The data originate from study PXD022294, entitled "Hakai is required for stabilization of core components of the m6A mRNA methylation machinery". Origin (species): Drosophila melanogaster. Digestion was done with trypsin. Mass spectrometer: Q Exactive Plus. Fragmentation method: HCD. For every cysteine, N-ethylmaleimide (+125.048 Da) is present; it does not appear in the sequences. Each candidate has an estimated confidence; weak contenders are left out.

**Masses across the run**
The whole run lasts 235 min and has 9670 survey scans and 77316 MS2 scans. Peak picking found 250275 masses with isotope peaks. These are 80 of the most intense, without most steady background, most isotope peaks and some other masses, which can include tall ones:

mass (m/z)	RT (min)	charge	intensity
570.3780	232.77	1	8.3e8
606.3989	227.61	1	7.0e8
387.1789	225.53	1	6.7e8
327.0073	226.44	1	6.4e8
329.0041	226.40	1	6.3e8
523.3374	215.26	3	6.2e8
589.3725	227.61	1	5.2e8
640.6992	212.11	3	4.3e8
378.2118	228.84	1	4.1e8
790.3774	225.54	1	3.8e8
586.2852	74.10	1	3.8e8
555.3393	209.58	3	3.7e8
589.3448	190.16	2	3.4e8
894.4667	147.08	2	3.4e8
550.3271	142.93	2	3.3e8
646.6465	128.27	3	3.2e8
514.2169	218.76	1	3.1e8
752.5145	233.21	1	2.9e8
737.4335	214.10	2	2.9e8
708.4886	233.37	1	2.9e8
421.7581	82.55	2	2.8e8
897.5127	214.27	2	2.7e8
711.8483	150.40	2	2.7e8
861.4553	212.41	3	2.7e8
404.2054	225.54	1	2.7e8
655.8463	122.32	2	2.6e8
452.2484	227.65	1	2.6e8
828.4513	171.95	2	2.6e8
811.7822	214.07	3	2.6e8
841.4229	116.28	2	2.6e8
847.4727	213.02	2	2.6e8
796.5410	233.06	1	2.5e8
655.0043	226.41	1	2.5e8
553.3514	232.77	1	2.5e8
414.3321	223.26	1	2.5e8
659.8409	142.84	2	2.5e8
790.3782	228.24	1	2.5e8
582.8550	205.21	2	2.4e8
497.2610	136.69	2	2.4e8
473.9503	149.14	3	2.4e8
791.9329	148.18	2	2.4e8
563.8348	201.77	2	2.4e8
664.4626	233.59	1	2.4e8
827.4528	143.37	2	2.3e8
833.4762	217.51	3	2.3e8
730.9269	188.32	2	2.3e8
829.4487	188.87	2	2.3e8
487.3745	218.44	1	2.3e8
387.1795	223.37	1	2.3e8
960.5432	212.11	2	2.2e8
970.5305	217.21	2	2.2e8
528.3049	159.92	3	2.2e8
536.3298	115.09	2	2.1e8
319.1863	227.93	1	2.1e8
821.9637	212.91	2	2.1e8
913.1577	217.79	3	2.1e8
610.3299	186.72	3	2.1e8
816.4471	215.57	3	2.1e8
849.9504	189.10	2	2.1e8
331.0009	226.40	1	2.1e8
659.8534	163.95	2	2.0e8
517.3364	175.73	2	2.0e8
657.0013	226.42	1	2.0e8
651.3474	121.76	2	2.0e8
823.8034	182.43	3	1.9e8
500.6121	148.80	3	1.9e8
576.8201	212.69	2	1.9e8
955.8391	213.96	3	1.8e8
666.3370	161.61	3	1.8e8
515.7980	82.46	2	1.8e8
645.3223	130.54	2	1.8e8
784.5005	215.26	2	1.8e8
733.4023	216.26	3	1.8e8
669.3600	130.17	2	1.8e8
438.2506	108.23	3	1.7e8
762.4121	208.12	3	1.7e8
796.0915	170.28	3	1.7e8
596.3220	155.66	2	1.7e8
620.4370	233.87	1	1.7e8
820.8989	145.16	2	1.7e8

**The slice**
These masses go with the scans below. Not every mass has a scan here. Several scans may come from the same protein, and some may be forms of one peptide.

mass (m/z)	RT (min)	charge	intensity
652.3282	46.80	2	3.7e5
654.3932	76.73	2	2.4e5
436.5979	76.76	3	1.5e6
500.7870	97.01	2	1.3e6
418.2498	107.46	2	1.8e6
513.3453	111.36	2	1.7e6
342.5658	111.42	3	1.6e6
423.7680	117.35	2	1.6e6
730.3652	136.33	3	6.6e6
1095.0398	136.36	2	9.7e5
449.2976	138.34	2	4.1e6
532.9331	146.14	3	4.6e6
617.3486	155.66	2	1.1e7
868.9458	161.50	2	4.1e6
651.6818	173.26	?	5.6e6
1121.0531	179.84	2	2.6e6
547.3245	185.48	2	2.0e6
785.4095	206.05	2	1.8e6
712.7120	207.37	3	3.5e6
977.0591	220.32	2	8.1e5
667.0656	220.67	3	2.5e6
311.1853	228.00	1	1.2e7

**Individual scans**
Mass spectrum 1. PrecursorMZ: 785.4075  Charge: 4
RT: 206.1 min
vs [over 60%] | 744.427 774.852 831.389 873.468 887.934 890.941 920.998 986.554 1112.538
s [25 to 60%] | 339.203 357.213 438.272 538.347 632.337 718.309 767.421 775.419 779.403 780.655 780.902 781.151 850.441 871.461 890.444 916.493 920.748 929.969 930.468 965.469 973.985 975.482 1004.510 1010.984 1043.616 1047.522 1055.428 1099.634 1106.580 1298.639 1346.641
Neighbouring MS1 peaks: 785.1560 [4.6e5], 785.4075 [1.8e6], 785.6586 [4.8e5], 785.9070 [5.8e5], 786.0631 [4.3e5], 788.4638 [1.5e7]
Assignments: y7 at 744.427 | y8 at 873.468 | y9 at 986.554 | y10 at 1099.634 | b12 2+ at 718.309 | b13 2+ at 774.852 | b14 2+ at 831.389 | b15 2+ at 887.934 | b17-H2O 2+ at 1010.984 | p-H2O 4+ at 780.655 | p-NH3 4+ at 780.902 | p-NH3 4+ iso1 at 781.151
Sequence: KSELSM(ox)DHEQYALILYTILEPEKATAK isolated at M+1 (confidence 85%)

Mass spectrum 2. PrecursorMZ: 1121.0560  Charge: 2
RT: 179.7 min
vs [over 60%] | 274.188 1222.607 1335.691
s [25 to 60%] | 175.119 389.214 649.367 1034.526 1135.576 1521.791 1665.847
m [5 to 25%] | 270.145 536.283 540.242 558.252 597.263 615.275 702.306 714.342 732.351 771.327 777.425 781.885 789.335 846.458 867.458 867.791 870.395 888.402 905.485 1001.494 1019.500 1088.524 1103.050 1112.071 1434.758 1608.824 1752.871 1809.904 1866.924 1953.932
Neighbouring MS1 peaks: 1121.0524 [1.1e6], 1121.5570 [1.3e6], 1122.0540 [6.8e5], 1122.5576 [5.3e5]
Assignments: y1 at 175.119 | y2 at 274.188 | y3 at 389.214 | y4 at 536.283 | y5 at 649.367 | y6 at 777.425 | y7 at 905.485 | y8 at 1034.526 | y9 at 1135.576 | y10 at 1222.607 | y11 at 1335.691 | y12 at 1434.758 | y13 at 1521.791 | y14 at 1608.824 | y15 at 1665.847 | y16 at 1752.871 | y17 at 1809.904 | y18 at 1866.924 | b12 at 1019.500 | b3-H2O at 270.145 | b7-H2O at 558.252 | b8-H2O at 615.275 | b9-H2O at 702.306 | b10-H2O at 789.335 | b11-H2O at 888.402 | b12-H2O at 1001.494 | b13-H2O at 1088.524
Sequence: SSLSGGSGSSVLSTEQQLFDVR (confidence 99%)

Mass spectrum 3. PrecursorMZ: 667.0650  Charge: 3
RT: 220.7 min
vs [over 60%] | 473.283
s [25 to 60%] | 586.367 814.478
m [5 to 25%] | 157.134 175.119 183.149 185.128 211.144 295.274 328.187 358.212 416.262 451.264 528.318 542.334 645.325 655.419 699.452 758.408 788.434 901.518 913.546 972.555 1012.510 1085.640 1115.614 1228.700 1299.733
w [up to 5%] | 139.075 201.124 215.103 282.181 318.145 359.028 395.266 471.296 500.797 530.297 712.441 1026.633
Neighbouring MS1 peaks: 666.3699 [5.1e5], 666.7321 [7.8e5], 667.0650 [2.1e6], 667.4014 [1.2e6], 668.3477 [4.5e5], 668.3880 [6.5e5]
Assignments: y1 at 175.119 | y4 at 416.262 | y5 at 473.283 | y6 at 586.367 | y7 at 699.452 | y8 at 814.478 | y9 at 913.546 | y10 at 1026.633 | b2 at 185.128 | b3 at 282.181 | b4 at 395.266 | b5 at 542.334 | b6 at 655.419 | b7 at 712.441 | b9 at 972.555 | b10 at 1085.640 | b12 at 1299.733 | a2 at 157.134 | int LP-CO at 183.149 | int LP at 211.144 | int VD at 215.103 | int GPY at 318.145 | int LVD at 328.187 | int PLF at 358.212 | int LPLF at 471.296 | int PLFLG at 528.318
Sequence: ALPLFLGPYLVDIIGGLAR isolated at M+1 (confidence 99%)

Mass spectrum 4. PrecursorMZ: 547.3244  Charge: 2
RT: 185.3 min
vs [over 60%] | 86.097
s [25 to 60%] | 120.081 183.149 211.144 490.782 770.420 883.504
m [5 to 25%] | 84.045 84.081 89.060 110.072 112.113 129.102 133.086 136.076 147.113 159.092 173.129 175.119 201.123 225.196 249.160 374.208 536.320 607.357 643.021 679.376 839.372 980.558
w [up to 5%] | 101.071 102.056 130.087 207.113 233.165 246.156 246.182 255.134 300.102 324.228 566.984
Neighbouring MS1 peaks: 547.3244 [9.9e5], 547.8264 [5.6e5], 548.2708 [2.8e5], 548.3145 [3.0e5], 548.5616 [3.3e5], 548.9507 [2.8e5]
Assignments: y1 at 175.119 | y4 at 536.320 | y5 at 607.357 | y6 at 770.420 | y7 at 883.504 | y8 at 980.558 | y8 2+ at 490.782 | b2 at 211.144 | b3 at 324.228 | a2 at 183.149 | int PLY at 374.208 | immonium L/I at 86.097 | immonium F at 120.081 | immonium Y at 136.076
Sequence: LPLYATLFR (confidence 99%)

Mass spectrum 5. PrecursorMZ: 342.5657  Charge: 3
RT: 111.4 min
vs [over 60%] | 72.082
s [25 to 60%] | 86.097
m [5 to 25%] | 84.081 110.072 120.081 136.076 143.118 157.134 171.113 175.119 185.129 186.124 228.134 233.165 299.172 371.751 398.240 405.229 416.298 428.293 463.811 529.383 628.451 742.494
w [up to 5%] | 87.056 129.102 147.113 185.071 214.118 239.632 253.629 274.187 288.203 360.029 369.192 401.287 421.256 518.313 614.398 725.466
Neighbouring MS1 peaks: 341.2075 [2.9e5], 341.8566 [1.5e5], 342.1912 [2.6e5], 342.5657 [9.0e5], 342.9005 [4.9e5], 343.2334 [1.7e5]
Assignments: y1 at 147.113 | y3 at 416.298 | y4 at 529.383 | y5 at 628.451 | y6 at 742.494 | y6 2+ at 371.751 | y7 2+ at 428.293 | y8 2+ at 463.811 | b2 at 171.113 | b4 at 398.240 | y1-H2O at 129.102 | y6-NH3 at 725.466 | a2 at 143.118 | int AL-CO at 157.134 | int AL at 185.129 | int NV-CO at 186.124 | int NV at 214.118 | int LN at 228.134 | int ALN at 299.172 | immonium V at 72.082 | immonium K-NH3 at 84.081 | immonium L/I at 86.097 | immonium N at 87.056
Sequence: VALNVLLRK (confidence 99%)

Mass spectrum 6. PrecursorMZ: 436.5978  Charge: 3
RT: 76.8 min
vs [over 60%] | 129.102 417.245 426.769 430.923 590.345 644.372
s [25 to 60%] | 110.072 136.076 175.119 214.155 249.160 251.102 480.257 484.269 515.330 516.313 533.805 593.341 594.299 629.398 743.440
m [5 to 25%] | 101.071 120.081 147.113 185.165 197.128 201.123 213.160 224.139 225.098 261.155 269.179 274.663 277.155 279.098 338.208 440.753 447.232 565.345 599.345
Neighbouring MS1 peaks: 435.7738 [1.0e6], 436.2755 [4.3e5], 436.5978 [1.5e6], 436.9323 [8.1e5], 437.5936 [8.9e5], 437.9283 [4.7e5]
Assignments: y1 at 175.119 | y4 at 515.330 | y5 at 644.372 | y6 at 743.440 | y7 2+ at 440.753 | y8 2+ at 484.269 | y9 2+ at 533.805 | y10 2+ at 590.345 | b5 at 565.345 | b5-NH3 2+ at 274.663 | p-NH3 3+ at 430.923 | immonium Q at 101.071 | immonium H at 110.072
Sequence: KLVSHVEQLVR (confidence 99%)

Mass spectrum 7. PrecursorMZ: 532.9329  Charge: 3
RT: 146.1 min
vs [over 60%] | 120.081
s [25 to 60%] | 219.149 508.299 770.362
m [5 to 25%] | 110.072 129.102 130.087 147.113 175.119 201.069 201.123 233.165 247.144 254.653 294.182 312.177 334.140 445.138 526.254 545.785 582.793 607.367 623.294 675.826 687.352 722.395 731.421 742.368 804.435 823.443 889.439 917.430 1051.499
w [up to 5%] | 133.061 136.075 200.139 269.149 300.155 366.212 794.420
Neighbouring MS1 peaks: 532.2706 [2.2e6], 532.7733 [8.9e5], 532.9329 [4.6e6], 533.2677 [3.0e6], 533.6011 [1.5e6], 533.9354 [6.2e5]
Assignments: y1 at 175.119 | y2 at 312.177 | y4 at 508.299 | y4 2+ at 254.653 | y5 at 607.367 | y6 at 722.395 | y7 at 823.443 | y8 at 1051.499 | y8 2+ at 526.254 | y9 2+ at 582.793 | y11 2+ at 675.826 | b2 at 247.144 | a2 at 219.149 | int ADI at 300.155 | int FAD at 334.140 | int CTD at 445.138 | immonium H at 110.072 | immonium F at 120.081
Sequence: VFADICTDVPVHR (confidence 99%)

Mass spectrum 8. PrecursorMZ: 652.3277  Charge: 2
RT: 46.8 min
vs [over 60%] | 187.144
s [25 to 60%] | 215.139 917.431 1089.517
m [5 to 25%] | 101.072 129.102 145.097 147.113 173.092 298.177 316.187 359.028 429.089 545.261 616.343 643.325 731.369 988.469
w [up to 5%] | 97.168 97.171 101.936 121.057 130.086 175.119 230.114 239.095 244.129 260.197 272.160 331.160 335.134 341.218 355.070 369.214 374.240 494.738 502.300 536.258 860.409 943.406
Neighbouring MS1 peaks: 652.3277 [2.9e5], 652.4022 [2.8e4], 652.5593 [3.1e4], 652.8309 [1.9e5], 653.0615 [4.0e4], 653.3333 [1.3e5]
Assignments: y1 at 147.113 | y2 at 260.197 | y3 at 374.240 | y4 at 502.300 | y5 at 616.343 | y6 at 731.369 | y7 at 860.409 | y8 at 917.431 | y9 at 988.469 | y9 2+ at 494.738 | y10 at 1089.517 | y10 2+ at 545.261 | b2 at 215.139 | b3 at 316.187 | y1-H2O at 129.102 | y1-NH3 at 130.086 | y10-H2O 2+ at 536.258 | b3-H2O at 298.177 | b4-H2O at 369.214 | a2 at 187.144 | p-H2O 2+ at 643.325 | int TA-CO at 145.097 | int TA at 173.092 | int TAG at 230.114 | immonium Q at 101.072
Sequence: TITAGEDNQNIK (confidence 99%)

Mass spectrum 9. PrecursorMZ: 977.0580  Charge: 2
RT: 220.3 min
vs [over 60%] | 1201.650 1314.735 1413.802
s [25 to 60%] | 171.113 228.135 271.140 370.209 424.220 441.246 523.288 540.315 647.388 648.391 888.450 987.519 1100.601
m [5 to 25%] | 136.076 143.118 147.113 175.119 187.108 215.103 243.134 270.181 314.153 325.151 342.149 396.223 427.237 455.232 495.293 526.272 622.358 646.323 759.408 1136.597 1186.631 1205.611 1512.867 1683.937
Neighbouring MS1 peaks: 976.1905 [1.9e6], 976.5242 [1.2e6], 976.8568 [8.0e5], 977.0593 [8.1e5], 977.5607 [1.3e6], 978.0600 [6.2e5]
Assignments: y1 at 147.113 | y5 at 646.323 | y6 at 759.408 | y7 at 888.450 | y8 at 987.519 | y9 at 1100.601 | y10 at 1201.650 | y11 at 1314.735 | y12 at 1413.802 | y13 at 1512.867 | y15 at 1683.937 | b2 at 171.113 | b3 at 270.181 | b5 at 441.246 | b6 at 540.315 | b5-NH3 at 424.220 | b6-NH3 at 523.288 | b7-NH3 at 622.358 | a2 at 143.118 | int EI at 243.134 | int VGN at 271.140 | int IC-CO at 314.153 | int IC at 342.149 | int VVGN at 370.209
Sequence: AVVGNVVLTLVEICASLK (confidence 99%)

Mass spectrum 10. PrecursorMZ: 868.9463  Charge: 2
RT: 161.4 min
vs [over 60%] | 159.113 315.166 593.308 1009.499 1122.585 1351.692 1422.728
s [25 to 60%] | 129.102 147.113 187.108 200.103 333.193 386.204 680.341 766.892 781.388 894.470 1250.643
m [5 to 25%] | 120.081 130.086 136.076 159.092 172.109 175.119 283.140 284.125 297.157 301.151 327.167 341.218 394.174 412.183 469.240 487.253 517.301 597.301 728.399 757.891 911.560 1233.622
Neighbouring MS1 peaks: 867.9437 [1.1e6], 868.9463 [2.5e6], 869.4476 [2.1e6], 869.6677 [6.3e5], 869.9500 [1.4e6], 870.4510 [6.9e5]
Assignments: y1 at 147.113 | y2 at 333.193 | y4 at 593.308 | y5 at 680.341 | y6 at 781.388 | y7 at 894.470 | y8 at 1009.499 | y9 at 1122.585 | y10 at 1250.643 | y11 at 1351.692 | y12 at 1422.728 | b2 at 187.108 | b3 at 315.166 | b4 at 386.204 | b5 at 487.253 | b7 at 728.399 | y1-H2O at 129.102 | y1-NH3 at 130.086 | y10-NH3 at 1233.622 | y13-H2O 2+ at 766.892 | b3-H2O at 297.157 | b5-H2O at 469.240 | b6-H2O at 597.301 | a2 at 159.113 | int QA-CO at 172.109 | int QA at 200.103 | int QAT-H2O at 283.140 | int QAT at 301.151 | immonium Y at 136.076 | immonium W at 159.092
Sequence: SVQATQLDLTSPYWK (confidence 99%)

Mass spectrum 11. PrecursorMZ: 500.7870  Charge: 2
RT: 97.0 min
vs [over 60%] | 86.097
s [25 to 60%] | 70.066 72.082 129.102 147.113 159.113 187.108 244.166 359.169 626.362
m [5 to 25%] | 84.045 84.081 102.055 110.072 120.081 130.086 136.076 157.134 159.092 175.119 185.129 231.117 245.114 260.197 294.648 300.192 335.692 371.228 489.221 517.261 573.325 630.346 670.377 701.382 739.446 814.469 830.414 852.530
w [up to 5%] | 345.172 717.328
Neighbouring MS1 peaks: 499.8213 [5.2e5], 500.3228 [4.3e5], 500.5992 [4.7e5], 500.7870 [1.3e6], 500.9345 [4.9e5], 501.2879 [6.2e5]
Assignments: y1 at 147.113 | y2 at 244.166 | y5 at 517.261 | y6 at 630.346 | y7 at 701.382 | y8 at 814.469 | b2 at 187.108 | b3 at 300.192 | b4 at 371.228 | y1-H2O at 129.102 | y1-NH3 at 130.086 | a2 at 159.113 | int LA-CO at 157.134 | int LA at 185.129 | immonium P at 70.066 | immonium V at 72.082 | immonium K-NH3 at 84.081 | immonium L/I at 86.097
Sequence: SVLALASDPK (confidence 99%)
Likely interfering peptide: HDVHVELPPSELK (3+, m/z 500.60): y2 at 260.197 | b4 at 489.221 | y5 at 573.325 | y6 at 670.377 | b6 at 717.328 | b7 at 830.414

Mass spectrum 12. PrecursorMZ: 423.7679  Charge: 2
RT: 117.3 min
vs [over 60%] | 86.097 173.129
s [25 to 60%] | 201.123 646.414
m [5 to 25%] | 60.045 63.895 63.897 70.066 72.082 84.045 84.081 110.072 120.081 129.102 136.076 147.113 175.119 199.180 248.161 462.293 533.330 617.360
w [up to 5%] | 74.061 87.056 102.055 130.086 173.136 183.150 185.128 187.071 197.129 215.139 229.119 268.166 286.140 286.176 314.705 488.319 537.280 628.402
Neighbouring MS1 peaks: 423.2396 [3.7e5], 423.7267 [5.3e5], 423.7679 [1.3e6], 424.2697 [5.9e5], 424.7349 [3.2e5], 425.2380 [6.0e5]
Assignments: y1 at 147.113 | y2 at 248.161 | y4 at 462.293 | y5 at 533.330 | y6 at 646.414 | b2 at 201.123 | y1-H2O at 129.102 | y1-NH3 at 130.086 | y6-H2O at 628.402 | y6-H2O 2+ at 314.705 | a1 at 60.045 | a2 at 173.129 | int LA at 185.128 | int TL-H2O at 197.129 | int TL at 215.139 | int LAT-H2O at 268.166 | int LAT at 286.176 | immonium T at 74.061 | immonium K-NH3 at 84.081 | immonium L/I at 86.097
Sequence: SLLATLTK (confidence 99%)

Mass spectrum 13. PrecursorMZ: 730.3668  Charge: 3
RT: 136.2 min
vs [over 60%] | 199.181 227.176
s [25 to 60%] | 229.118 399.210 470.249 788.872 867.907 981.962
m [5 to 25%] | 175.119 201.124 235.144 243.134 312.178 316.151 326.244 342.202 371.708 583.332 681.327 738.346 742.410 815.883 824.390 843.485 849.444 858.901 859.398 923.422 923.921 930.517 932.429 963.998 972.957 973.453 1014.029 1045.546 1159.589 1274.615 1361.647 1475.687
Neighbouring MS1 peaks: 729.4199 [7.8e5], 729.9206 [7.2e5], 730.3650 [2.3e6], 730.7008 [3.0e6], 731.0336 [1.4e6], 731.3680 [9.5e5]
Assignments: y1 at 175.119 | y2 at 312.178 | y3 at 399.210 | y4 at 470.249 | y5 at 583.332 | y7 at 843.485 | y8 at 930.517 | y9 at 1045.546 | y10 at 1159.589 | y11 at 1274.615 | y12 at 1361.647 | y12 2+ at 681.327 | y13 at 1475.687 | y13 2+ at 738.346 | y14 2+ at 788.872 | y15 2+ at 824.390 | y16 2+ at 867.907 | y17 2+ at 932.429 | y18 2+ at 981.962 | b2 at 227.176 | b3 at 326.244 | y15-NH3 2+ at 815.883 | y16-H2O 2+ at 858.901 | y16-NH3 2+ at 859.398 | y17-H2O 2+ at 923.422 | y17-NH3 2+ at 923.921 | y18-H2O 2+ at 972.957 | y18-NH3 2+ at 973.453 | a2 at 199.181 | int SI at 201.124 | int VE at 229.118 | int VES at 316.151 | int IVE at 342.202
Sequence: LIVESATNSDNDSIFLASHR (confidence 99%)

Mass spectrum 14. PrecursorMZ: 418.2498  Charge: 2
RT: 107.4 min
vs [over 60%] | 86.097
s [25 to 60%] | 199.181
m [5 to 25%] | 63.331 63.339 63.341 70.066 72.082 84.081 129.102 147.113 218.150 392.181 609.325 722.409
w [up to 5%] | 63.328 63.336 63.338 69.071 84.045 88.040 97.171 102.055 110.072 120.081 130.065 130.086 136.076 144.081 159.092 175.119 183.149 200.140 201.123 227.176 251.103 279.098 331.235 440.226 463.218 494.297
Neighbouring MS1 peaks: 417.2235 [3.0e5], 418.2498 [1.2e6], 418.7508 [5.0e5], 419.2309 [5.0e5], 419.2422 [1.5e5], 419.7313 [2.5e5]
Assignments: y1 at 147.113 | y2 at 218.150 | y3 at 331.235 | y4 at 494.297 | y5 at 609.325 | y6 at 722.409 | b2 at 227.176 | y1-H2O at 129.102 | y1-NH3 at 130.086 | y2-H2O at 200.140 | y2-NH3 at 201.123 | a2 at 199.181 | int DY-CO at 251.103 | int DY at 279.098 | int LDY at 392.181 | int DYLA at 463.218 | immonium K-NH3 at 84.081 | immonium L/I at 86.097 | immonium D at 88.040 | immonium Y at 136.076
Sequence: LLDYLAK (confidence 99%)

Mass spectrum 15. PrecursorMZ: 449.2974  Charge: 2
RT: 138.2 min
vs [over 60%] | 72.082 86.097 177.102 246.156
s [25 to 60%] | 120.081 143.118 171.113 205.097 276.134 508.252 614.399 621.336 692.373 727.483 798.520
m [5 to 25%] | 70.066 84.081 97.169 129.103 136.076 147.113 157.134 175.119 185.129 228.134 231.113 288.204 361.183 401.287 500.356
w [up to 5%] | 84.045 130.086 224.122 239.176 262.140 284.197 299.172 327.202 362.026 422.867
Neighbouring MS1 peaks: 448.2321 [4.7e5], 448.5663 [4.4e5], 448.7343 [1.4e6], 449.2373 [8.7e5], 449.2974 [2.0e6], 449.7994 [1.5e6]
Relative to scan 5, this peptide measures about 128.10 Da lighter. Recurring here: that scan's b2. Shifted by that mass: that scan's y3 to 288.204 (y2 here), y4 to 401.287 (y3 here), y5 to 500.356 (y4 here), y6 to 614.399 (y5 here).
Assignments: y1 at 175.119 | y2 at 288.204 | y3 at 401.287 | y4 at 500.356 | y5 at 614.399 | y6 at 727.483 | y7 at 798.520 | b2 at 171.113 | b3 at 284.197 | a2 at 143.118 | int AL-CO at 157.134 | int AL at 185.129 | int LN at 228.134 | int ALN at 299.172 | int LNV at 327.202 | immonium V at 72.082 | immonium L/I at 86.097
Sequence: VALNVLLR (confidence 99%)
Likely interfering peptide: GFALFDAR (2+, m/z 448.74): b2 at 205.097 | y2 at 246.156 | b3 at 276.134 | y3 at 361.183 | y4 at 508.252 | y5 at 621.336 | y6 at 692.373

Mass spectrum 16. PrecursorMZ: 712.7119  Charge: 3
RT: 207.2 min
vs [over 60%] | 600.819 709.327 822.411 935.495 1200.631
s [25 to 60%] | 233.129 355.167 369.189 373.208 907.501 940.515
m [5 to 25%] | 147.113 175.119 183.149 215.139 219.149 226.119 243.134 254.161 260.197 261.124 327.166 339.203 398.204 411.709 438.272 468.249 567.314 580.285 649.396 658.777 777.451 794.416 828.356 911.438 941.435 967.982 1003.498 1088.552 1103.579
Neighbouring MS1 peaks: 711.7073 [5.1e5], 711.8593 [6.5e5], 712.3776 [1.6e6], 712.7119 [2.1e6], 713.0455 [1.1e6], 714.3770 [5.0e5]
Assignments: y1 at 147.113 | y2 at 260.197 | y5 at 649.396 | y6 at 777.451 | y7 at 940.515 | y8 at 1103.579 | y9 at 1200.631 | y9 2+ at 600.819 | b2 at 254.161 | b3 at 369.189 | b5 at 580.285 | b6 at 709.327 | b6 2+ at 355.167 | b7 at 822.411 | b7 2+ at 411.709 | b8 at 935.495 | b8 2+ at 468.249 | a7 at 794.416 | a8 at 907.501 | int EL-CO at 215.139 | int PY-CO at 233.129 | int EL at 243.134 | int PY at 261.124 | int PNELL at 567.314 | int PYYQEF at 828.356
Sequence: RPDPNELLPYYQEFILK isolated at M+1 (confidence 99%)

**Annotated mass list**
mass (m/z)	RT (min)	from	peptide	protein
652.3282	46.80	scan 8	TITAGEDNQNIK	Heatr1
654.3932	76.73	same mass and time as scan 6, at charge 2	KLVSHVEQLVR	Heatr1
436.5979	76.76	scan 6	KLVSHVEQLVR	Heatr1
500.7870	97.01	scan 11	SVLALASDPK	Heatr1
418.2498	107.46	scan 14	LLDYLAK	Heatr1
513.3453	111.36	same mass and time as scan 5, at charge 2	VALNVLLRK	Heatr1
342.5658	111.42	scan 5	VALNVLLRK	Heatr1
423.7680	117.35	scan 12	SLLATLTK	Heatr1
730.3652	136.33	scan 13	LIVESATNSDNDSIFLASHR	Heatr1
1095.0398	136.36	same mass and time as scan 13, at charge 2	LIVESATNSDNDSIFLASHR	Heatr1
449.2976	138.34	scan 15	VALNVLLR	Heatr1
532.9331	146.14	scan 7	VFADICTDVPVHR	Heatr1
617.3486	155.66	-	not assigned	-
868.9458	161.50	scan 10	SVQATQLDLTSPYWK	Heatr1
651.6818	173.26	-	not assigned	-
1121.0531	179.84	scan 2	SSLSGGSGSSVLSTEQQLFDVR	Heatr1
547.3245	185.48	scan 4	LPLYATLFR	Heatr1
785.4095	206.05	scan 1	KSELSM(ox)DHEQYALILYTILEPEKATAK isolated at M+1	Heatr1
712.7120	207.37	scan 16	RPDPNELLPYYQEFILK isolated at M+1	Heatr1
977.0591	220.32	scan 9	AVVGNVVLTLVEICASLK	Heatr1
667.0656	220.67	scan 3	ALPLFLGPYLVDIIGGLAR isolated at M+1	Heatr1
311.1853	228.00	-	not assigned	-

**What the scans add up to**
- Scans 1, 2, 3, 4, 5, 6, 7, 8, 9, 10, 11, 12, 13, 14, 15 and 16: 16 peptides of HEAT repeat-containing protein 1 homolog (Heatr1, Q9VM75). These scans cover residues 910-920, 926-952, 963-972, 1007-1018, 1039-1047, 1101-1120, 1154-1168, 1333-1345, 1347-1355, 1414-1420, 1426-1447, 1480-1496, 1638-1645, 1656-1673 and 1722-1740 of its 2096 residues.